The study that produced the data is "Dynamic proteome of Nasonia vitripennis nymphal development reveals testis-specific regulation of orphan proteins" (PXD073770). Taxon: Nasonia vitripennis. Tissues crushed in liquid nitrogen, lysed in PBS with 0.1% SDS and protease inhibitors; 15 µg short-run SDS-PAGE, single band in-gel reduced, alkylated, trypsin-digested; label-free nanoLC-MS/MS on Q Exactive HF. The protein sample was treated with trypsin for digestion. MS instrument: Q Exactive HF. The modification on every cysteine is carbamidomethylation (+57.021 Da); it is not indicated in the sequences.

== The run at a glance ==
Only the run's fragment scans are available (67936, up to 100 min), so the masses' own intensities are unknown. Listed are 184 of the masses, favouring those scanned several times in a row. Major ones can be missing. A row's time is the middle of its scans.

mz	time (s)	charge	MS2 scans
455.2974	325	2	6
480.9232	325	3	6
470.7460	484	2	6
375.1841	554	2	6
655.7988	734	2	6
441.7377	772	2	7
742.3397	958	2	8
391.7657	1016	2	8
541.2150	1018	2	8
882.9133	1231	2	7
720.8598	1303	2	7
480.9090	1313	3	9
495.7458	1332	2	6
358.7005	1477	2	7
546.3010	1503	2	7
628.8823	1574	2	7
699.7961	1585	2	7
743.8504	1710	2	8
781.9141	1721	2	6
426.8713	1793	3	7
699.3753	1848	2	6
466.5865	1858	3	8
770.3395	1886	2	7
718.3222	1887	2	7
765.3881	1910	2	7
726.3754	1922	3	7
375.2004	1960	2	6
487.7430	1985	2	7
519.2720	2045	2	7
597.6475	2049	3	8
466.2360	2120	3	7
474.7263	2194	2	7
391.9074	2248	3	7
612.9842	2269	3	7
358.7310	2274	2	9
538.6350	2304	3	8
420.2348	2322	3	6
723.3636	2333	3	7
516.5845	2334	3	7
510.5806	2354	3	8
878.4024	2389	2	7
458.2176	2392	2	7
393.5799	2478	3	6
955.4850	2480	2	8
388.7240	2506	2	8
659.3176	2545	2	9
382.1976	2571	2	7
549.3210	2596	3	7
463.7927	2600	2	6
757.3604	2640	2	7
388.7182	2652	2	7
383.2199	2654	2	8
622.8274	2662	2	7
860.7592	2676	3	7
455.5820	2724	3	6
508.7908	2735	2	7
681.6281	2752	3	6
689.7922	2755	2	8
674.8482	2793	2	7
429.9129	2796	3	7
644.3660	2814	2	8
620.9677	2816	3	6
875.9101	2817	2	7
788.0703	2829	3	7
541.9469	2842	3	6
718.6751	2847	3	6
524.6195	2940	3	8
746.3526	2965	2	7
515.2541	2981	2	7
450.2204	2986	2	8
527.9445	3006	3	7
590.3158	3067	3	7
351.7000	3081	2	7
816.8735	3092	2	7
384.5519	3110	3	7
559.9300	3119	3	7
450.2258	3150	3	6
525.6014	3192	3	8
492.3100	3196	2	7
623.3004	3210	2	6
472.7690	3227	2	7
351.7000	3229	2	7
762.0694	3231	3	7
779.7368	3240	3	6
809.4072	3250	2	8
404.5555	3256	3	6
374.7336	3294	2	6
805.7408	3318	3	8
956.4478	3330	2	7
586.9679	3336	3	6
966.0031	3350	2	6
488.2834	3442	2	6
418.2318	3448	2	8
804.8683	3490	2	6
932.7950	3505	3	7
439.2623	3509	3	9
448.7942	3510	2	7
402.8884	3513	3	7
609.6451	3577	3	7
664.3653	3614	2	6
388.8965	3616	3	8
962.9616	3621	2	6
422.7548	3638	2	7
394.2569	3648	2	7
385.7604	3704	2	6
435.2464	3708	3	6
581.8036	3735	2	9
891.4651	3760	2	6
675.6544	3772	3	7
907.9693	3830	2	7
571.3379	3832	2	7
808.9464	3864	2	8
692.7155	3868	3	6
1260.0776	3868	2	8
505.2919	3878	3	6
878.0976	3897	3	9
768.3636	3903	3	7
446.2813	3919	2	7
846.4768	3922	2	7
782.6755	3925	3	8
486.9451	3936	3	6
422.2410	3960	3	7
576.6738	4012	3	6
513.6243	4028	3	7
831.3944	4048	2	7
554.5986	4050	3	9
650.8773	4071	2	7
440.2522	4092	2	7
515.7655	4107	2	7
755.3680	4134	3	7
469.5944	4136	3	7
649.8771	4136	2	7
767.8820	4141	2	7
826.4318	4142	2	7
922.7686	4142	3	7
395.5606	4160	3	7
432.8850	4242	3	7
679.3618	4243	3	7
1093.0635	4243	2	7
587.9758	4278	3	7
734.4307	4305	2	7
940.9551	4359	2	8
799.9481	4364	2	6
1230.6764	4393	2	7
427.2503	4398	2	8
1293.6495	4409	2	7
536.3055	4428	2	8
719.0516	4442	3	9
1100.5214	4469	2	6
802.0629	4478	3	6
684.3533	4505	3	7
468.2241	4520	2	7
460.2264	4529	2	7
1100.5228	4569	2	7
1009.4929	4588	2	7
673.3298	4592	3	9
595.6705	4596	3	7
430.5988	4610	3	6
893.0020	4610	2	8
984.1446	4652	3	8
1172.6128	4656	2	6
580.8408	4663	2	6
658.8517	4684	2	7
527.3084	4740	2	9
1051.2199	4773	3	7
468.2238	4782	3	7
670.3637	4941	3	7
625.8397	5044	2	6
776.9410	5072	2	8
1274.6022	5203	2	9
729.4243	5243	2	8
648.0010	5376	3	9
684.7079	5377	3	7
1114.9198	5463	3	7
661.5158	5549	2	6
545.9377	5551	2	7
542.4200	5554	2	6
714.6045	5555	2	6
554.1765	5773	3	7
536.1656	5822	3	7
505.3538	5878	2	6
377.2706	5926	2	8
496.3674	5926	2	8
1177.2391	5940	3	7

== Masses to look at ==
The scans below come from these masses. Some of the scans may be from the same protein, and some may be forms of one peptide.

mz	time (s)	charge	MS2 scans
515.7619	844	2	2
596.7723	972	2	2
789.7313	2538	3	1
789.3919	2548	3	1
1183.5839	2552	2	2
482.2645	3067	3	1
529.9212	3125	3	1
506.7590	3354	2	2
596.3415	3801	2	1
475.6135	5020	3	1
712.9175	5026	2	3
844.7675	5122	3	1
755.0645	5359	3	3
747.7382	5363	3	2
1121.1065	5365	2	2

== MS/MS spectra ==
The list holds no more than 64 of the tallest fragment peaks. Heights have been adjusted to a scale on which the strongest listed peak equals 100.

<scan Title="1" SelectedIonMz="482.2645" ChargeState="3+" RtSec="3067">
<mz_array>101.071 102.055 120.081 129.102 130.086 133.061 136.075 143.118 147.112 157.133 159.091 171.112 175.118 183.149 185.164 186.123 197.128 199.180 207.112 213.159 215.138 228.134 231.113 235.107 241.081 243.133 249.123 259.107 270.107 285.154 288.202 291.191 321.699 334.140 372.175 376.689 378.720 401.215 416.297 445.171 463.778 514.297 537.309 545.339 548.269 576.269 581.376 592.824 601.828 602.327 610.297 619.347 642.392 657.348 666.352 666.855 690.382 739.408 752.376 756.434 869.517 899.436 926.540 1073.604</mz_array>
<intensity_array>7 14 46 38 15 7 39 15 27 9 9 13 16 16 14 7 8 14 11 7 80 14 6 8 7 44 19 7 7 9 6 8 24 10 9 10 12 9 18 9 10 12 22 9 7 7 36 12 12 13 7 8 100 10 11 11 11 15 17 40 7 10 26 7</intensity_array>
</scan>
Leading candidate: LEEFGLNPELRK [firm]
Source protein: non-specific serine/threonine protein kinase (A0A7M7QMB5)
Fragment matches: 102.055: imm(E), 120.081: imm(F), 129.102: y1-H2O, 130.086: y1-NH3, 143.118: int GL-CO, 147.112: y1, 171.112: int GL, 215.138: a2, 228.134: int LN, 243.133: b2, 285.154: int GLN, 321.699: y5++, 334.140: int EFG, 372.175: b3, 378.720: y6++, 416.297: y3, 463.778: y8++, 537.309: y9++, 545.339: y4, 548.269: a5, 576.269: b5, 592.824: y10-H2O++, 601.828: y10++, 602.327: y10++ isotope, 642.392: y5, 657.348: y11-H2O++, 666.352: y11++, 666.855: y11++ isotope, 739.408: y6-NH3, 756.434: y6, 869.517: y7, 926.540: y8, 1073.604: y9

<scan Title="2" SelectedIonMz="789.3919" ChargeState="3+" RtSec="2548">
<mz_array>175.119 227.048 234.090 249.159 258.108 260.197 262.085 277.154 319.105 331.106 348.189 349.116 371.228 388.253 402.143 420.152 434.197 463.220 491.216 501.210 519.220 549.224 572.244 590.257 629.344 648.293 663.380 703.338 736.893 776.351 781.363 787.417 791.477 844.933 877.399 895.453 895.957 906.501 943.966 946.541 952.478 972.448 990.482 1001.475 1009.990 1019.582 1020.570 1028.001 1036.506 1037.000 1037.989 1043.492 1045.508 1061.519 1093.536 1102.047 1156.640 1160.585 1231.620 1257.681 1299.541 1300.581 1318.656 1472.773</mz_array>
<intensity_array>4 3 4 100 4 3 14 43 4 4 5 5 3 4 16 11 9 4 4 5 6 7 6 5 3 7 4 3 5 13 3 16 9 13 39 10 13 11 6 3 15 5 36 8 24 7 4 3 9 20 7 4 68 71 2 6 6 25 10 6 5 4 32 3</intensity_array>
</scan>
Leading candidate: YLADNTDTSQTHIDKFQQLK [firm]
Source protein: non-specific serine/threonine protein kinase (A0A7M7QMB5)
Fragment matches: 249.159: a2, 260.197: y2, 277.154: b2, 348.189: b3, 371.228: y3-NH3, 388.253: y3, 463.220: b4, 629.344: y10++, 663.380: y5, 736.893: y12++, 787.417: y13++, 791.477: y6, 844.933: y14++, 895.453: y15++, 895.957: y15++ isotope, 906.501: y7, 943.966: y16-NH3++, 952.478: y16++, 1001.475: y17-NH3++, 1009.990: y17++, 1019.582: y8, 1036.506: y18-H2O++, 1037.000: y18-NH3++, 1045.508: y18++, 1093.536: y19-NH3++, 1102.047: y19++, 1156.640: y9, 1257.681: y10, 1472.773: y12
Apparently also in the isolation window: TCSAVALTQVDSGDR (2+, m/z 790.37): 175.119: y1, 262.085: b2, 349.116: b3, 420.152: b4, 434.197: y4, 519.220: b5, 549.224: y5, 590.257: b6, 648.293: y6, 703.338: b7, 776.351: y7, 877.399: y8, 990.482: y9, 1061.519: y10, 1160.585: y11, 1231.620: y12, 1318.656: y13

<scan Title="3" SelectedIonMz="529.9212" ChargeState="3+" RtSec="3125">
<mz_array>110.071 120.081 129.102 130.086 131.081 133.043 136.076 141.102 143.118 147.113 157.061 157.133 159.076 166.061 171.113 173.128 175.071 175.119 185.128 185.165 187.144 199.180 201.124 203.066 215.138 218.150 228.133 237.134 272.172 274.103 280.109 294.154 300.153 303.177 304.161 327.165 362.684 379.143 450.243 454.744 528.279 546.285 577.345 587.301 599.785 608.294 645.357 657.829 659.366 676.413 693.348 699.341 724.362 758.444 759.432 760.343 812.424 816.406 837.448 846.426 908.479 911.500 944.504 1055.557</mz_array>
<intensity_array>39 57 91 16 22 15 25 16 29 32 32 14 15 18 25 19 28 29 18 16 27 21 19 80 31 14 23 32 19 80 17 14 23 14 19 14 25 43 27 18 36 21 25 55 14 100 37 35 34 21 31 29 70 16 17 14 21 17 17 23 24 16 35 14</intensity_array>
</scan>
Leading candidate: SDAVCFAIHHFAGR [firm]
Source protein: non-specific serine/threonine protein kinase (A0A7M7QMB5)
Fragment matches: 110.071: imm(H), 120.081: imm(F), 133.043: imm(C(cam)), 143.118: int AV-CO, 157.133: int AI-CO, 171.113: int AV, 175.071: a2, 175.119: y1, 185.128: int AI, 203.066: b2, 274.103: b3, 294.154: y5++, 303.177: y3, 362.684: y6++, 379.143: int CFA, 450.243: y4, 454.744: y8++, 528.279: y9++, 587.301: y5, 599.785: y10-NH3++, 608.294: y10++, 657.829: y11++, 693.348: y12++, 724.362: y6, 837.448: y7, 908.479: y8, 1055.557: y9

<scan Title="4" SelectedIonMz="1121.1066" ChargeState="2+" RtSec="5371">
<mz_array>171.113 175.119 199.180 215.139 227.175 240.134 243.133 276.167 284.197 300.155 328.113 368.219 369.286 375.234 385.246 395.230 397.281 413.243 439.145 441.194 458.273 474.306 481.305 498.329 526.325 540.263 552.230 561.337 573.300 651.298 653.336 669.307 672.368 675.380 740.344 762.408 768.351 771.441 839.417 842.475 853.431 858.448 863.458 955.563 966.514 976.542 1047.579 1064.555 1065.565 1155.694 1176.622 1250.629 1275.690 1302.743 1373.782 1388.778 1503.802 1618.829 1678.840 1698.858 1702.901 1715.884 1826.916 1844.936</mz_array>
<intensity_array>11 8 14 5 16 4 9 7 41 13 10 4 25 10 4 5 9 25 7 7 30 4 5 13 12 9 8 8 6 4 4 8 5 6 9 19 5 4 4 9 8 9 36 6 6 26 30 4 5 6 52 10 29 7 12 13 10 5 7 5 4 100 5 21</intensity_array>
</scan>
Leading candidate: LLGIEPDDLVEALTSNSVVTR [firm]
Source protein: non-specific serine/threonine protein kinase (A0A7M7QMB5)
Fragment matches: 171.113: int LG, 175.119: y1, 199.180: a2, 215.139: int LT, 227.175: b2, 243.133: int IE, 276.167: y2, 284.197: b3, 300.155: int GIE, 328.113: int PDD, 369.286: a4, 375.234: y3, 397.281: b4, 413.243: int LGIE, 474.306: y4, 498.329: a5, 526.325: b5, 540.263: int PDDLV, 561.337: y5, 669.307: int PDDLVE, 675.380: y6, 762.408: y7, 853.431: b8, 858.448: y16++, 863.458: y8, 966.514: b9, 976.542: y9, 1047.579: y10, 1064.555: y20++, 1176.622: y11, 1275.690: y12, 1388.778: y13, 1503.802: y14, 1618.829: y15, 1698.858: y16-NH3, 1715.884: y16, 1826.916: y17-H2O, 1844.936: y17

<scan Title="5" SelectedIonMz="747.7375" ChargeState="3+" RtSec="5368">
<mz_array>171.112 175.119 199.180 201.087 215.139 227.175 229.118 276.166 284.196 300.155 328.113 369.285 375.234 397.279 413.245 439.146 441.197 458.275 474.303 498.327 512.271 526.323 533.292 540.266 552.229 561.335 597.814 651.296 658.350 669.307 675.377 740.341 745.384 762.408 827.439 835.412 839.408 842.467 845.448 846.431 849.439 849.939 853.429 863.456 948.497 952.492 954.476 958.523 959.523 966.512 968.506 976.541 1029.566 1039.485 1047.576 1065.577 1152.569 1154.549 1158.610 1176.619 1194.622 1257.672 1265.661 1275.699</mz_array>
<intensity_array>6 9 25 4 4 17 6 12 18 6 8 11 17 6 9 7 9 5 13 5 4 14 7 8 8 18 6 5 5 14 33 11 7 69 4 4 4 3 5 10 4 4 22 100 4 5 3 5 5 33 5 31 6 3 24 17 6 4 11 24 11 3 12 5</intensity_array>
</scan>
The same neutral mass as scan 4, in a different charge state and at about the same time. Recurring here: scan 4's y5, y6, y7, y8, y9, y10, y11 and y12.
Leading candidate: LLGIEPDDLVEALTSNSVVTR [firm]
Source protein: non-specific serine/threonine protein kinase (A0A7M7QMB5)
Fragment matches: 171.112: int LG, 175.119: y1, 199.180: a2, 201.087: int EA, 215.139: int LT, 227.175: b2, 229.118: int DL, 276.166: y2, 284.196: b3, 300.155: int GIE, 328.113: int PDD, 369.285: a4, 375.234: y3, 397.279: b4, 441.197: int PDDL, 474.303: y4, 498.327: a5, 526.323: b5, 540.266: int PDDLV, 561.335: y5, 658.350: y6-NH3, 669.307: int PDDLVE, 675.377: y6, 745.384: y7-NH3, 762.408: y7, 835.412: b8-H2O, 845.448: y8-H2O, 846.431: y8-NH3, 849.439: y16-H2O++, 849.939: y16-H2O++ isotope, 853.429: b8, 863.456: y8, 948.497: b9-H2O, 958.523: y9-H2O, 959.523: y9-NH3, 966.512: b9, 976.541: y9, 1029.566: y10-H2O, 1047.576: y10, 1065.577: b10, 1158.610: y11-H2O, 1176.619: y11, 1194.622: b11, 1257.672: y12-H2O, 1265.661: b12, 1275.699: y12

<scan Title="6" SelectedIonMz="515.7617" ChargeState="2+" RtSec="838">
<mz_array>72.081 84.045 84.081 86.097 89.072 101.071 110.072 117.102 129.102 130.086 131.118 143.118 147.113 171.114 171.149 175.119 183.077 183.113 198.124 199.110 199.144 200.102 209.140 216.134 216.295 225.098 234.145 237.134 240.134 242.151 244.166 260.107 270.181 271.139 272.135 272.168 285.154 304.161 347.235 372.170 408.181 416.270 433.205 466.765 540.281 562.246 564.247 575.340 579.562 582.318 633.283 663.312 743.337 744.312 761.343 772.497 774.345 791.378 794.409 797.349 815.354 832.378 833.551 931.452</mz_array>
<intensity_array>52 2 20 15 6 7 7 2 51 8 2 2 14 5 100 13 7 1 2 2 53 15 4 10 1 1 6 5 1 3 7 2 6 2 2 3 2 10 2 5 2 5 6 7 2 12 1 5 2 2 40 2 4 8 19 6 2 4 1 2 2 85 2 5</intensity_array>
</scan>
Leading candidate: VVAQAEEER [firm]
Source protein: non-specific serine/threonine protein kinase (A0A7M7QMB5)
Fragment matches: 72.081: imm(V), 84.045: imm(E-H2O), 101.071: imm(Q), 143.118: int VA-CO, 171.114: int VA, 171.149: a2, 175.119: y1, 199.144: b2, 200.102: int AQ, 270.181: b3, 271.139: int AQA, 304.161: y2, 372.170: y6-H2O++, 408.181: y7-NH3++, 433.205: y3, 562.246: y4, 633.283: y5, 743.337: y6-H2O, 744.312: y6-NH3, 761.343: y6, 815.354: y7-NH3, 832.378: y7, 931.452: y8

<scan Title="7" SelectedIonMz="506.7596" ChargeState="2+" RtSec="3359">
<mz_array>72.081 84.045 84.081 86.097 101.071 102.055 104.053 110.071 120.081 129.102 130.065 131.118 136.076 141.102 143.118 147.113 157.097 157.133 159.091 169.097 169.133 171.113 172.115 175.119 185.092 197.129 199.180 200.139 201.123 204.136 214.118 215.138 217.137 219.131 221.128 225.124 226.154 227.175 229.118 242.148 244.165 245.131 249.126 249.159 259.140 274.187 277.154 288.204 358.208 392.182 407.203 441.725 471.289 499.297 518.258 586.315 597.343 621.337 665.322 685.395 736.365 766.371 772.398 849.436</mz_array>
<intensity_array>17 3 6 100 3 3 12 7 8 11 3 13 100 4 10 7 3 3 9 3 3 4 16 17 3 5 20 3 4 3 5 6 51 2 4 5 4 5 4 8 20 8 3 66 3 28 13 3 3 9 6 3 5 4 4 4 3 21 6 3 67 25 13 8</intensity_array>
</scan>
Leading candidate: YLDLTMTR [firm]
Source protein: non-specific serine/threonine protein kinase (A0A7M7QMB5)
Fragment matches: 86.097: imm(L/I), 104.053: imm(M), 136.076: imm(Y), 175.119: y1, 197.129: int LT-H2O, 201.123: int LD-CO, 215.138: int LT, 229.118: int LD, 249.159: a2, 259.140: b2-H2O, 277.154: b2, 392.182: b3, 407.203: y3, 621.337: y5, 736.365: y6

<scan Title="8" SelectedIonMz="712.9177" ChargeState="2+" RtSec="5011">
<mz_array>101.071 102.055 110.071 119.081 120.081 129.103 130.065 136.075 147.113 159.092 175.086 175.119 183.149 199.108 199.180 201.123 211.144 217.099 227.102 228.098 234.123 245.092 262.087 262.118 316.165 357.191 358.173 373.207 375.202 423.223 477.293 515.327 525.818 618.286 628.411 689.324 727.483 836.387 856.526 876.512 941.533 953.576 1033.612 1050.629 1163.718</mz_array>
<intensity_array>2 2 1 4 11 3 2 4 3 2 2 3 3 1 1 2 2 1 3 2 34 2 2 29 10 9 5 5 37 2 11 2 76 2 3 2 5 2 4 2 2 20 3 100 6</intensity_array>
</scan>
Leading candidate: NFLPPEVIQLVR [firm]
Source protein: non-specific serine/threonine protein kinase (A0A7M7QMB5)
Fragment matches: 101.071: imm(Q), 102.055: imm(E), 120.081: imm(F), 175.119: y1, 183.149: int LP-CO, 199.108: int PE-CO, 211.144: int LP, 227.102: int PE, 234.123: a2, 245.092: b2-NH3, 262.118: b2, 357.191: b3-H2O, 358.173: b3-NH3, 375.202: b3, 423.223: int PPEV, 477.293: y8++, 515.327: y4, 525.818: y9++, 628.411: y5, 727.483: y6, 856.526: y7, 953.576: y8, 1033.612: y9-NH3, 1050.629: y9, 1163.718: y10

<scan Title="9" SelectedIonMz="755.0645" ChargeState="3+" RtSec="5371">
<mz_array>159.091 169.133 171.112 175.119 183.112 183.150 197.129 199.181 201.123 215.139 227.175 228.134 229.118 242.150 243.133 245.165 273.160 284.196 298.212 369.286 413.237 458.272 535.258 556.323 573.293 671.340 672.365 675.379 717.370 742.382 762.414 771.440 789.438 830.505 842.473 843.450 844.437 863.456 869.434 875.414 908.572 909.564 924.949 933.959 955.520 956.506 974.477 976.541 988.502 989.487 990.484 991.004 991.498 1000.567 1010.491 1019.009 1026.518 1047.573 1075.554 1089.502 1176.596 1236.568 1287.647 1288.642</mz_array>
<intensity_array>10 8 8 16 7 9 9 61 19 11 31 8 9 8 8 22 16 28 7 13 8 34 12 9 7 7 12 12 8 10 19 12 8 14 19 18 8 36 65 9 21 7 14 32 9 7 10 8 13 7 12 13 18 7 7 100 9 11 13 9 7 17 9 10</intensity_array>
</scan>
Relative to scan 4, the neutral mass is about 21.97 Da heavier. The peaks in common include scan 4's b2, b3, y1, y6, y7, y8, y9 and y10. Shifted by that mass, divided by the ion's charge: that scan's b8 to 875.414, b9 to 988.502, y16++ to 869.434, y20++ to 1075.554.
Leading candidate: LLGIEPDDLVEALTSNSVVTR with a sodium ion in place of a proton (+21.982 Da); the site is not settled [good]
Source protein: non-specific serine/threonine protein kinase (A0A7M7QMB5)
Fragment matches: 171.112: int LG, 175.119: y1, 183.112: int VT-H2O, 197.129: int LT-H2O, 199.181: a2, 201.123: int VT, 215.139: int LT, 227.175: b2, 229.118: int DL, 243.133: int IE, 284.196: b3, 413.237: int LGIE, 675.379: y6, 717.370: y20+++, 742.382: b7-H2O, 762.414: y7, 863.456: y8, 869.434: y16++, 875.414: b8, 924.949: y17-H2O++, 933.959: y17++, 976.541: y9, 988.502: b9, 1010.491: y19-NH3++, 1019.009: y19++, 1047.573: y10, 1075.554: y20++, 1287.647: b12, 1288.642: b12 isotope

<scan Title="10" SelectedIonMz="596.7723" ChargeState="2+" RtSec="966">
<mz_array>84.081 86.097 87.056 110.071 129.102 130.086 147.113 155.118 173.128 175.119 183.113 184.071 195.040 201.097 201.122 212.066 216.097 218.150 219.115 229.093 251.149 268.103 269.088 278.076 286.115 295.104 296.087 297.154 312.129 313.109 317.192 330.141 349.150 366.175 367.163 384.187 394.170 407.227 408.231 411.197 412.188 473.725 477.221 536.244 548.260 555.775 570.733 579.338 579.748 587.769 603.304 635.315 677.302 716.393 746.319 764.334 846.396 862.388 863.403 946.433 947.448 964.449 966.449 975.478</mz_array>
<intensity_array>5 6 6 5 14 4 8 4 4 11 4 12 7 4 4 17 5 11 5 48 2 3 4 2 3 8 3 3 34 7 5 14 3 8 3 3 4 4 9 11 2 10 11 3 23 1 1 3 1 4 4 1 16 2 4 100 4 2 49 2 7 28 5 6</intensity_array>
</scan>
Leading candidate: NNTVSEACAAR [firm]
Source protein: non-specific serine/threonine protein kinase (A0A7M7QMB5)
Fragment matches: 87.056: a1, 173.128: int TV-CO, 175.119: y1, 183.113: int TV-H2O, 201.097: a2, 201.122: int TV, 212.066: b2-NH3, 216.097: int NT, 229.093: b2, 312.129: b3-H2O, 317.192: y3, 330.141: b3, 411.197: b4-H2O, 473.725: y9-H2O++, 477.221: y4, 548.260: y5, 587.769: prec-H2O++, 677.302: y6, 746.319: y7-H2O, 764.334: y7, 863.403: y8, 946.433: y9-H2O, 964.449: y9

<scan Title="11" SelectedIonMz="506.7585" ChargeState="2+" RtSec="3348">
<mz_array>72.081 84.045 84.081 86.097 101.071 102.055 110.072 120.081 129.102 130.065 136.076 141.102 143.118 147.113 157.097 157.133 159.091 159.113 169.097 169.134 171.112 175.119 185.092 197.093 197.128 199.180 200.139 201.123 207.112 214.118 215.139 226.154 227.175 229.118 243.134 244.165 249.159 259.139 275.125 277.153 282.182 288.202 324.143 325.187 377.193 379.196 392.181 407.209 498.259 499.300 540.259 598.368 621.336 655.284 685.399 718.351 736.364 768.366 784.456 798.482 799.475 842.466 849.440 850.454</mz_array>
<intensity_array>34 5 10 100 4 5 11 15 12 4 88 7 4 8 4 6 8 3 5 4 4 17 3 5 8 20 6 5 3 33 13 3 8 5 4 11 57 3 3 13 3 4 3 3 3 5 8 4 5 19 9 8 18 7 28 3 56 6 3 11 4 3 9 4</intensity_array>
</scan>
The same precursor as scan 7 and at about the same time. The peaks in common include that scan's b2, b3, y1, y3, y5 and y6.
Leading candidate: YLDLTMTR [firm]
Source protein: non-specific serine/threonine protein kinase (A0A7M7QMB5)
Fragment matches: 86.097: imm(L/I), 136.076: imm(Y), 175.119: y1, 197.128: int LT-H2O, 201.123: int LD-CO, 215.139: int LT, 229.118: int LD, 249.159: a2, 259.139: b2-H2O, 277.153: b2, 392.181: b3, 407.209: y3, 621.336: y5, 718.351: y6-H2O, 736.364: y6, 849.440: y7

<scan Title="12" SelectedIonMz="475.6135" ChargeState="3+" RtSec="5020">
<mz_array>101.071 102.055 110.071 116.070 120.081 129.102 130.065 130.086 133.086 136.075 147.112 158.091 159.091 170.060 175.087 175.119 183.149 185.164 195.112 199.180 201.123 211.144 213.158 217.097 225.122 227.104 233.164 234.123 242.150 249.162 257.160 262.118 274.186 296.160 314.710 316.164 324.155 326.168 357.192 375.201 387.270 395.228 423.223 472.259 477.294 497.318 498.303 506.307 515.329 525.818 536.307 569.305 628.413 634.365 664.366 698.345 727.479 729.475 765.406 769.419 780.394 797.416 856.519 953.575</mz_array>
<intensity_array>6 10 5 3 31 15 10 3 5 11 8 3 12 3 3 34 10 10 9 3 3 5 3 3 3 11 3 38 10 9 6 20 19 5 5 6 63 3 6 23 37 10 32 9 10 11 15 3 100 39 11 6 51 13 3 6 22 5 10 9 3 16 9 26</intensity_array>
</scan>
Same neutral mass as scan 8, at another charge and at about the same time. The peaks in common include that scan's y1, y4, y5, y6, y7, y8, y8++ and y9++.
Leading candidate: NFLPPEVIQLVR [firm]
Source protein: non-specific serine/threonine protein kinase (A0A7M7QMB5)
Fragment matches: 101.071: imm(Q), 102.055: imm(E), 120.081: imm(F), 158.091: y1-NH3, 175.119: y1, 183.149: int LP-CO, 185.164: int VI-CO, 195.112: int PP, 211.144: int LP, 213.158: int VI, 227.104: int PE, 234.123: a2, 242.150: int IQ, 257.160: y2-NH3, 262.118: b2, 274.186: y2, 314.710: y5++, 324.155: int PPE, 326.168: int PEV, 357.192: b3-H2O, 375.201: b3, 387.270: y3, 423.223: int PPEV, 472.259: b4, 477.294: y8++, 497.318: y4-H2O, 498.303: y4-NH3, 515.329: y4, 525.818: y9++, 536.307: int PPEVI, 569.305: b5, 628.413: y5, 664.366: int PPEVIQ, 698.345: b6, 727.479: y6, 769.419: a7, 780.394: b7-NH3, 797.416: b7, 856.519: y7, 953.575: y8

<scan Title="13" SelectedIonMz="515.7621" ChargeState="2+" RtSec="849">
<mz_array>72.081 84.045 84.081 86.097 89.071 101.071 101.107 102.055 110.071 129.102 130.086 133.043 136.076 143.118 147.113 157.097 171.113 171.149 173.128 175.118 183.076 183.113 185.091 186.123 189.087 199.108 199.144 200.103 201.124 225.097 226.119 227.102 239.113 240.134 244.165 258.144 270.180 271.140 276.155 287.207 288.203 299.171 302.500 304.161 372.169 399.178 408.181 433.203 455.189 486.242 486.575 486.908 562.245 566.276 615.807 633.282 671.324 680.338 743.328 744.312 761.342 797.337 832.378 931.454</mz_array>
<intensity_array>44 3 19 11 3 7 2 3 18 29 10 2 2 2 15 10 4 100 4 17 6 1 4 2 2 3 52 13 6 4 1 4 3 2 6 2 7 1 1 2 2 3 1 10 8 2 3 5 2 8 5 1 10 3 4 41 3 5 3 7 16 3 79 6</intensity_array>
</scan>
Same precursor as scan 6 and at about the same time. Recurring here: scan 6's y1, y2, y3, y4, y5, y6, y7 and y8.
Leading candidate: VVAQAEEER [firm]
Source protein: non-specific serine/threonine protein kinase (A0A7M7QMB5)
Fragment matches: 72.081: imm(V), 84.045: imm(E-H2O), 101.071: imm(Q), 102.055: imm(E), 143.118: int VA-CO, 171.113: int VA, 171.149: a2, 175.118: y1, 199.144: b2, 200.103: int AQ, 270.180: b3, 271.140: int AQA, 299.171: int VAQ, 304.161: y2, 372.169: y6-H2O++, 408.181: y7-NH3++, 433.203: y3, 562.245: y4, 633.282: y5, 743.328: y6-H2O, 744.312: y6-NH3, 761.342: y6, 832.378: y7, 931.454: y8

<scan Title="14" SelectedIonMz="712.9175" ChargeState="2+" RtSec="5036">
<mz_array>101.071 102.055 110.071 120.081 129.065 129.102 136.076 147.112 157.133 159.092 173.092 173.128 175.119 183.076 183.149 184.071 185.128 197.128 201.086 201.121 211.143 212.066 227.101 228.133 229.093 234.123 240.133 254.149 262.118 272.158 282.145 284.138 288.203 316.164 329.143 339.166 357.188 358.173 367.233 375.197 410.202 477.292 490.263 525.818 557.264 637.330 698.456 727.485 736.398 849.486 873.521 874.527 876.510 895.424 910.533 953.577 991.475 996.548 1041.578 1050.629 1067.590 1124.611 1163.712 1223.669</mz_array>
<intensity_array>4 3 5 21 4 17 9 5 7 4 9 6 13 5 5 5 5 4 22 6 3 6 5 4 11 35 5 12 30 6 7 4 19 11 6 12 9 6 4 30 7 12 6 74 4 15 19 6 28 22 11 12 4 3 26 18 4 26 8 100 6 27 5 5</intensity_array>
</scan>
Same precursor as scan 8 and at about the same time. Shared peaks include that scan's b2, y1, y6, y8, y8++, y9, y9++ and y10.
Leading candidate: NFLPPEVIQLVR [good]
Source protein: non-specific serine/threonine protein kinase (A0A7M7QMB5)
Fragment matches: 101.071: imm(Q), 102.055: imm(E), 120.081: imm(F), 175.119: y1, 183.149: int LP-CO, 211.143: int LP, 227.101: int PE, 234.123: a2, 262.118: b2, 357.188: b3-H2O, 358.173: b3-NH3, 477.292: y8++, 525.818: y9++, 727.485: y6, 953.577: y8, 1050.629: y9, 1163.712: y10

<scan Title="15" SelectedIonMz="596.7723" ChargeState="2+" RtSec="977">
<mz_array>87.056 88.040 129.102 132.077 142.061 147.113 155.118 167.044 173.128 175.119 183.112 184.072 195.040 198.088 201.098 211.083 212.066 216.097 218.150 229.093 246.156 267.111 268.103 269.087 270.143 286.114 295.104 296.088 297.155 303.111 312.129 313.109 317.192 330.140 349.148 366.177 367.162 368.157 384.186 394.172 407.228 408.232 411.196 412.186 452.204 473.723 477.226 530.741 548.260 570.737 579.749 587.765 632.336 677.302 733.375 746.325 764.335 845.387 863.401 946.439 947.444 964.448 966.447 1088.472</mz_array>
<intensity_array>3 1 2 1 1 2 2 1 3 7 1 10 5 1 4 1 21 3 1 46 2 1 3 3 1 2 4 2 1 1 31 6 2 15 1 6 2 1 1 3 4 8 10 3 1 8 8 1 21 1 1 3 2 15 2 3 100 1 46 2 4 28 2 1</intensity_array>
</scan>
The same precursor as scan 10 and at about the same time. Recurring here: that scan's y1, y3, y4, y5, y6, y7, y8 and y9.
Leading candidate: NNTVSEACAAR [firm]
Source protein: non-specific serine/threonine protein kinase (A0A7M7QMB5)
Fragment matches: 87.056: a1, 175.119: y1, 198.088: int NT-H2O, 201.098: a2, 211.083: b2-H2O, 212.066: b2-NH3, 216.097: int NT, 229.093: b2, 246.156: y2, 303.111: int ACA, 312.129: b3-H2O, 317.192: y3, 330.140: b3, 411.196: b4-H2O, 412.186: b4-NH3, 473.723: y9-H2O++, 477.226: y4, 530.741: y10-H2O++, 548.260: y5, 587.765: prec-H2O++, 677.302: y6, 746.325: y7-H2O, 764.335: y7, 845.387: y8-H2O, 863.401: y8, 946.439: y9-H2O, 964.448: y9

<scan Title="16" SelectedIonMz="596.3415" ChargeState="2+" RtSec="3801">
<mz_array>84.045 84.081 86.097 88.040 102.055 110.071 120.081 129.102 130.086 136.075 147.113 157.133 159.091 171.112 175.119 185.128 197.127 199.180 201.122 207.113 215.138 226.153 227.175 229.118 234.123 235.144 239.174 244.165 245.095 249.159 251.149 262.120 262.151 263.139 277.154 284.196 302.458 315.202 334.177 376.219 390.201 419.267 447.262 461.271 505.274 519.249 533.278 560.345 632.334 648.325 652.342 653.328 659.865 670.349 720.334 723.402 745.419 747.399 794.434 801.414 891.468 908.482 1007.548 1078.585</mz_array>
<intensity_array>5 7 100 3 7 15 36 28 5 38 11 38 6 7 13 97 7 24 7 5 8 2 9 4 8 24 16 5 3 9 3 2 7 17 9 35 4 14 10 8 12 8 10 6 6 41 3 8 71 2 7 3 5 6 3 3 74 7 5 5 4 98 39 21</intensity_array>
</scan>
Leading candidate: IAVYLLEQSR [firm]
Source protein: non-specific serine/threonine protein kinase (A0A7M7QMB5)
Fragment matches: 84.045: imm(E-H2O), 86.097: imm(L/I), 102.055: imm(E), 136.075: imm(Y), 157.133: a2, 171.112: int AV, 175.119: y1, 185.128: b2, 199.180: int LL-CO, 227.175: int LL, 235.144: int VY-CO, 249.159: int YL-CO, 262.151: y2, 263.139: int VY, 277.154: int YL, 284.196: b3, 334.177: int AVY, 376.219: int VYL, 419.267: a4, 447.262: b4, 519.249: y4, 560.345: b5, 632.334: y5, 745.419: y6, 908.482: y7, 1007.548: y8, 1078.585: y9

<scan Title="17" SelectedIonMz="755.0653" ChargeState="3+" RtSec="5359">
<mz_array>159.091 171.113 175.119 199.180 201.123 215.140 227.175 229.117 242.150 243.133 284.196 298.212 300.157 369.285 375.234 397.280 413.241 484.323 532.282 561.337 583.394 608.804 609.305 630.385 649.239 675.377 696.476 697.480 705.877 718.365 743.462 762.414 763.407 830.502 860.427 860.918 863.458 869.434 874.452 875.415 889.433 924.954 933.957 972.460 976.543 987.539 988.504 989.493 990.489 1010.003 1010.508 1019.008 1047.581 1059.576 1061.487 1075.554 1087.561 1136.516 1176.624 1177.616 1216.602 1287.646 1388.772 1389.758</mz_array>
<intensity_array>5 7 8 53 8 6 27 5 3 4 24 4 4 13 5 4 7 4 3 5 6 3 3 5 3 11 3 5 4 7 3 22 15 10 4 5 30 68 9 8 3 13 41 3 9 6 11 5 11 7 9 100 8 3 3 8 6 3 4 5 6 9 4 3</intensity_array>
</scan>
The same precursor as scan 9 and at about the same time. A modification may sit on another residue here, which would move the fragments between the two sites. Recurring here: scan 9's y7, y8, y9, y10, y16++, y17++, y19++ and y20++.
Leading candidate: LLGIEPDDLVEALTSNSVVTR with a sodium ion in place of a proton (+21.982 Da) (unlocalised) [good]
Source protein: non-specific serine/threonine protein kinase (A0A7M7QMB5)
Fragment matches: 171.113: int LG, 175.119: y1, 199.180: a2, 201.123: int VT, 215.140: int LT, 227.175: b2, 229.117: int VE, 243.133: int IE, 284.196: b3, 300.157: int GIE, 369.285: a4, 375.234: y3, 397.280: b4, 413.241: int LGIE, 561.337: y5, 675.377: y6, 762.414: y7, 860.427: y16-H2O++, 860.918: y16-NH3++, 863.458: y8, 869.434: y16++, 875.415: b8, 924.954: y17-H2O++, 933.957: y17++, 976.543: y9, 988.504: b9, 990.489: y18++, 1010.003: y19-H2O++, 1010.508: y19-NH3++, 1019.008: y19++, 1047.581: y10, 1059.576: a10, 1075.554: y20++, 1087.561: b10, 1176.624: y11, 1216.602: b11, 1287.646: b12, 1388.772: y13

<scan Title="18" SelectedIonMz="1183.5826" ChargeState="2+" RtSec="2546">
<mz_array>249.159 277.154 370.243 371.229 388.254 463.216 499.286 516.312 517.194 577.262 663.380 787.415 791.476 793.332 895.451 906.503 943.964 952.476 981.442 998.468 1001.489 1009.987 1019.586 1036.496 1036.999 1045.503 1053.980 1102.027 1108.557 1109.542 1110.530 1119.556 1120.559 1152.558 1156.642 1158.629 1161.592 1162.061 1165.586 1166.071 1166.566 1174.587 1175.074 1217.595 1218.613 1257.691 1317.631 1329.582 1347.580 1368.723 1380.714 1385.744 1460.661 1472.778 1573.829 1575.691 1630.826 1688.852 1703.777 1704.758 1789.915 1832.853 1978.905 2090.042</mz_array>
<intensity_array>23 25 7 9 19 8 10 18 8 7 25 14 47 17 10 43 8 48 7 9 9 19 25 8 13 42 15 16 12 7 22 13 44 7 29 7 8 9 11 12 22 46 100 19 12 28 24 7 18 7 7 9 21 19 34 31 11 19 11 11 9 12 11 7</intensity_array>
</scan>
Same neutral mass as scan 2, at another charge and at about the same time. Recurring here: scan 2's y9, y10, y12, y13++, y15++, y16++, y17++ and y18++.
Leading candidate: YLADNTDTSQTHIDKFQQLK [firm]
Source protein: non-specific serine/threonine protein kinase (A0A7M7QMB5)
Fragment matches: 249.159: a2, 277.154: b2, 370.243: y3-H2O, 371.229: y3-NH3, 388.254: y3, 463.216: b4, 499.286: y4-NH3, 516.312: y4, 577.262: b5, 663.380: y5, 787.415: y13++, 791.476: y6, 793.332: b7, 895.451: y15++, 906.503: y7, 943.964: y16-NH3++, 952.476: y16++, 981.442: b17-NH3++, 1009.987: y17++, 1019.586: y8, 1036.496: y18-H2O++, 1036.999: y18-NH3++, 1045.503: y18++, 1053.980: b18++, 1110.530: b19++, 1156.642: y9, 1174.587: prec-H2O++, 1175.074: prec-NH3++, 1257.691: y10, 1347.580: b12, 1368.723: y11-NH3, 1385.744: y11, 1460.661: b13, 1472.778: y12, 1573.829: y13, 1575.691: b14, 1688.852: y14, 1703.777: b15, 1789.915: y15, 1832.853: b16-H2O, 1978.905: b17

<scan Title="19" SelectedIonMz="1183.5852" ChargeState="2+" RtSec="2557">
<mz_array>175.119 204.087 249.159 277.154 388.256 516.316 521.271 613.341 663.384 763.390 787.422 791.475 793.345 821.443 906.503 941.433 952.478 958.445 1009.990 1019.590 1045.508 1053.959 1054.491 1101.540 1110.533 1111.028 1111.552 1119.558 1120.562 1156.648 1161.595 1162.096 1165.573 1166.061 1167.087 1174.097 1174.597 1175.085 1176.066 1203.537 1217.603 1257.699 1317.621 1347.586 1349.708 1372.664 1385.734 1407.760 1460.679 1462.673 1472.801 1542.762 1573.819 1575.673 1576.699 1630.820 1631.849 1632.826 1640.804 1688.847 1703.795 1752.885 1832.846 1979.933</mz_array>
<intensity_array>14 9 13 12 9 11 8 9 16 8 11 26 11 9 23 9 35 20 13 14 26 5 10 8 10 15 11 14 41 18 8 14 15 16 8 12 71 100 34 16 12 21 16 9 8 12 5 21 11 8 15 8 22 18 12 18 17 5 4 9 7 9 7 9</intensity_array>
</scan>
The same neutral mass as scan 2, at another charge and at about the same time. Recurring here: scan 2's y8, y9, y10, y12, y13++, y16++, y17++ and y18++.
Leading candidate: YLADNTDTSQTHIDKFQQLK [firm]
Source protein: non-specific serine/threonine protein kinase (A0A7M7QMB5)
Fragment matches: 249.159: a2, 277.154: b2, 388.256: y3, 516.316: y4, 663.384: y5, 787.422: y13++, 791.475: y6, 793.345: b7, 906.503: y7, 952.478: y16++, 1009.990: y17++, 1019.590: y8, 1045.508: y18++, 1101.540: b19-H2O++, 1110.533: b19++, 1111.028: b19++ isotope, 1156.648: y9, 1174.597: prec-H2O++, 1175.085: prec-NH3++, 1257.699: y10, 1347.586: b12, 1385.734: y11, 1460.679: b13, 1472.801: y12, 1573.819: y13, 1575.673: b14, 1688.847: y14, 1703.795: b15, 1832.846: b16-H2O

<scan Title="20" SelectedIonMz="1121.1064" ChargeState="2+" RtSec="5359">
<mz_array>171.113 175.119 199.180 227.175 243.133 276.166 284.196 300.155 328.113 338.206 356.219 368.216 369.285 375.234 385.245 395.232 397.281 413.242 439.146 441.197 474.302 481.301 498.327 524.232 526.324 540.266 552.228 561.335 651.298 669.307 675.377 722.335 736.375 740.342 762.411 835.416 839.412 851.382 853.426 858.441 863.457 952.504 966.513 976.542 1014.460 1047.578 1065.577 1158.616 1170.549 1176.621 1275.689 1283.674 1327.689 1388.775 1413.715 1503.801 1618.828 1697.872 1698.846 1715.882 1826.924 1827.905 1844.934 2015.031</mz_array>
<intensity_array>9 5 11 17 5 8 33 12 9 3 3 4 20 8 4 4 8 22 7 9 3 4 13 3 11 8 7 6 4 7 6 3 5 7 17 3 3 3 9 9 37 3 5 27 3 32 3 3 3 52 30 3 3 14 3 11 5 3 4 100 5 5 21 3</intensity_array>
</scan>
The same precursor as scan 4 and at about the same time. Shared peaks include scan 4's y11, y12, y13, y14, y15, y16, y16++ and y17.
Leading candidate: LLGIEPDDLVEALTSNSVVTR [firm]
Source protein: non-specific serine/threonine protein kinase (A0A7M7QMB5)
Fragment matches: 171.113: int LG, 175.119: y1, 199.180: a2, 227.175: b2, 243.133: int IE, 276.166: y2, 284.196: b3, 300.155: int GIE, 328.113: int PDD, 369.285: a4, 375.234: y3, 397.281: b4, 413.242: int LGIE, 441.197: int PDDL, 474.302: y4, 498.327: a5, 526.324: b5, 540.266: int PDDLV, 561.335: y5, 669.307: int PDDLVE, 675.377: y6, 762.411: y7, 835.416: b8-H2O, 853.426: b8, 858.441: y16++, 863.457: y8, 966.513: b9, 976.542: y9, 1047.578: y10, 1065.577: b10, 1158.616: y11-H2O, 1176.621: y11, 1275.689: y12, 1388.775: y13, 1503.801: y14, 1618.828: y15, 1697.872: y16-H2O, 1698.846: y16-NH3, 1715.882: y16, 1826.924: y17-H2O, 1827.905: y17-NH3, 1844.934: y17, 2015.031: y19

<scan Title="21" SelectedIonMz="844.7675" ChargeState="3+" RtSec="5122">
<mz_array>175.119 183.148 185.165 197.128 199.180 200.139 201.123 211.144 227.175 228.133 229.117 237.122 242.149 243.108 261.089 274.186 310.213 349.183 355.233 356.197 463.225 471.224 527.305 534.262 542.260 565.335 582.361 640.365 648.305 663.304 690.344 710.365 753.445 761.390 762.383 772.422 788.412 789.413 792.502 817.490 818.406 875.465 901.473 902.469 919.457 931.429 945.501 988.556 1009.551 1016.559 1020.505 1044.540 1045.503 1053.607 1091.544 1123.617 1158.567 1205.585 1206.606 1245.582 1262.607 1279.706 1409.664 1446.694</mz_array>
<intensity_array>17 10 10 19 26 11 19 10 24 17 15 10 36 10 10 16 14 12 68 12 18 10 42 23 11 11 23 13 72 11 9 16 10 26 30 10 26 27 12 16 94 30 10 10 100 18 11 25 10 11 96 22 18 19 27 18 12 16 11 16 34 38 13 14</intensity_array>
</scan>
Leading candidate: ILQINPIMEAFGNATTGINANSSR [firm]
Source protein: non-specific serine/threonine protein kinase (A0A7M7QMB5)
Fragment matches: 175.119: y1, 183.148: int PI-CO, 199.180: a2, 200.139: int IN-CO, 211.144: int PI, 227.175: b2, 228.133: int IN, 242.149: int LQ, 243.108: int GNA, 261.089: int ME, 349.183: y3, 355.233: b3, 463.225: y4, 471.224: int PIME, 534.262: y5, 542.260: int PIMEA, 565.335: b5-NH3, 582.361: b5, 648.305: y6, 761.390: y7, 792.502: b7, 818.406: y8, 919.457: y9, 1020.505: y10, 1091.544: y11, 1123.617: b10, 1205.585: y12, 1245.582: y13-NH3, 1262.607: y13, 1409.664: y14

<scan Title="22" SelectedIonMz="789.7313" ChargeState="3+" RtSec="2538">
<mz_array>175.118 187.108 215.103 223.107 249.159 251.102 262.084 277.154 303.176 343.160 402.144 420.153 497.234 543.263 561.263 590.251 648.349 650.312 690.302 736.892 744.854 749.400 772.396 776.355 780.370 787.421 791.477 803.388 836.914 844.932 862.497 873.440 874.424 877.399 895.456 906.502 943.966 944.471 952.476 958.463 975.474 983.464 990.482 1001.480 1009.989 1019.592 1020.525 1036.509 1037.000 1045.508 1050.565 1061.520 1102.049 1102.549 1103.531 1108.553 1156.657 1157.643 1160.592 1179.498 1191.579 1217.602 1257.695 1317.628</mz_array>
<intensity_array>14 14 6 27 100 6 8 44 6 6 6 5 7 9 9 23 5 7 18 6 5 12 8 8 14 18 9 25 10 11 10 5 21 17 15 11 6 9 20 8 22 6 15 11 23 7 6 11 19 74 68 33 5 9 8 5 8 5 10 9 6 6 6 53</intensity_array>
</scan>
Leading candidate: YLADNTDTSQTHIDKFQQLK isolated at M+1 [firm]
Source protein: non-specific serine/threonine protein kinase (A0A7M7QMB5)
Fragment matches: 249.159: a2, 277.154: b2, 736.892: y12++, 787.421: y13++, 791.477: y6, 844.932: y14++, 895.456: y15++, 906.502: y7, 943.966: y16-NH3++, 944.471: y16-NH3++ isotope, 952.476: y16++, 1001.480: y17-NH3++, 1009.989: y17++, 1019.592: y8, 1036.509: y18-H2O++, 1037.000: y18-NH3++, 1045.508: y18++, 1102.049: y19++, 1102.549: y19++ isotope, 1257.695: y10

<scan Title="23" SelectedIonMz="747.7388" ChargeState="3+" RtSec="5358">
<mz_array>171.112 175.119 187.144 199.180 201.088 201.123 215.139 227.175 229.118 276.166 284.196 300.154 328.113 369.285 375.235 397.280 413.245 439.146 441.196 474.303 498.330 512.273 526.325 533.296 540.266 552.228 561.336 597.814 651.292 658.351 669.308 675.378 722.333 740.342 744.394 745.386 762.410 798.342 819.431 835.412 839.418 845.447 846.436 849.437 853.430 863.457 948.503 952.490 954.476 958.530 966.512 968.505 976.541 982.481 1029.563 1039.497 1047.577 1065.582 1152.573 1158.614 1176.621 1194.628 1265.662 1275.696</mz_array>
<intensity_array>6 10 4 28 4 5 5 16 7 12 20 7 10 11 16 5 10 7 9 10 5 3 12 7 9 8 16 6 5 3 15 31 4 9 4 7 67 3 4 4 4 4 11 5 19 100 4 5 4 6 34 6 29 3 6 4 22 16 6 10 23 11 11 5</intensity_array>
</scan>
The same neutral mass as scan 20, at another charge and at about the same time. Shared peaks include scan 20's y5, y6, y7, y8, y9, y10, y11 and y12.
Leading candidate: LLGIEPDDLVEALTSNSVVTR [firm]
Source protein: non-specific serine/threonine protein kinase (A0A7M7QMB5)
Fragment matches: 171.112: int LG, 175.119: y1, 187.144: int LT-CO, 199.180: a2, 201.088: int EA, 201.123: int VT, 215.139: int LT, 227.175: b2, 229.118: int DL, 276.166: y2, 284.196: b3, 300.154: int GIE, 328.113: int PDD, 369.285: a4, 375.235: y3, 397.280: b4, 441.196: int PDDL, 474.303: y4, 498.330: a5, 526.325: b5, 540.266: int PDDLV, 561.336: y5, 658.351: y6-NH3, 669.308: int PDDLVE, 675.378: y6, 744.394: y7-H2O, 745.386: y7-NH3, 762.410: y7, 835.412: b8-H2O, 845.447: y8-H2O, 846.436: y8-NH3, 849.437: y16-H2O++, 853.430: b8, 863.457: y8, 948.503: b9-H2O, 958.530: y9-H2O, 966.512: b9, 976.541: y9, 1029.563: y10-H2O, 1047.577: y10, 1065.582: b10, 1158.614: y11-H2O, 1176.621: y11, 1194.628: b11, 1265.662: b12, 1275.696: y12

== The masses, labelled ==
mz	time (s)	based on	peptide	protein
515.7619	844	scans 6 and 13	VVAQAEEER	non-specific serine/threonine protein kinase (A0A7M7QMB5)
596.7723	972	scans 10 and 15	NNTVSEACAAR	non-specific serine/threonine protein kinase (A0A7M7QMB5)
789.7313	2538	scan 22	YLADNTDTSQTHIDKFQQLK isolated at M+1	non-specific serine/threonine protein kinase (A0A7M7QMB5)
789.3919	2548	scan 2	YLADNTDTSQTHIDKFQQLK	non-specific serine/threonine protein kinase (A0A7M7QMB5)
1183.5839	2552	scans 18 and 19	YLADNTDTSQTHIDKFQQLK	non-specific serine/threonine protein kinase (A0A7M7QMB5)
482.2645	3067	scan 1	LEEFGLNPELRK	non-specific serine/threonine protein kinase (A0A7M7QMB5)
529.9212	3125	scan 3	SDAVCFAIHHFAGR	non-specific serine/threonine protein kinase (A0A7M7QMB5)
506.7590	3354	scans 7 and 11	YLDLTMTR	non-specific serine/threonine protein kinase (A0A7M7QMB5)
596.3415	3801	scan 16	IAVYLLEQSR	non-specific serine/threonine protein kinase (A0A7M7QMB5)
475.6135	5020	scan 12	NFLPPEVIQLVR	non-specific serine/threonine protein kinase (A0A7M7QMB5)
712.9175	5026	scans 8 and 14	NFLPPEVIQLVR	non-specific serine/threonine protein kinase (A0A7M7QMB5)
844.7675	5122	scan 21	ILQINPIMEAFGNATTGINANSSR	non-specific serine/threonine protein kinase (A0A7M7QMB5)
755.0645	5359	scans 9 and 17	LLGIEPDDLVEALTSNSVVTR, carrying a sodium ion in place of a proton (+21.982 Da) at an undetermined site	non-specific serine/threonine protein kinase (A0A7M7QMB5)
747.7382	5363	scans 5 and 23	LLGIEPDDLVEALTSNSVVTR	non-specific serine/threonine protein kinase (A0A7M7QMB5)
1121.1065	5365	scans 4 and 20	LLGIEPDDLVEALTSNSVVTR	non-specific serine/threonine protein kinase (A0A7M7QMB5)

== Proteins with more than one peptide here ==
- Scans 1, 2, 3, 4, 5, 6, 7, 8, 9, 10, 11, 12, 13, 14, 15, 16, 17, 18, 19, 20, 21, 22 and 23: 10 peptides of non-specific serine/threonine protein kinase (A0A7M7QMB5). These scans cover residues 486-509, 513-520, 529-547, 565-576, 580-599, 657-677, 684-694, 839-852 and 866-877 of its 1431 residues.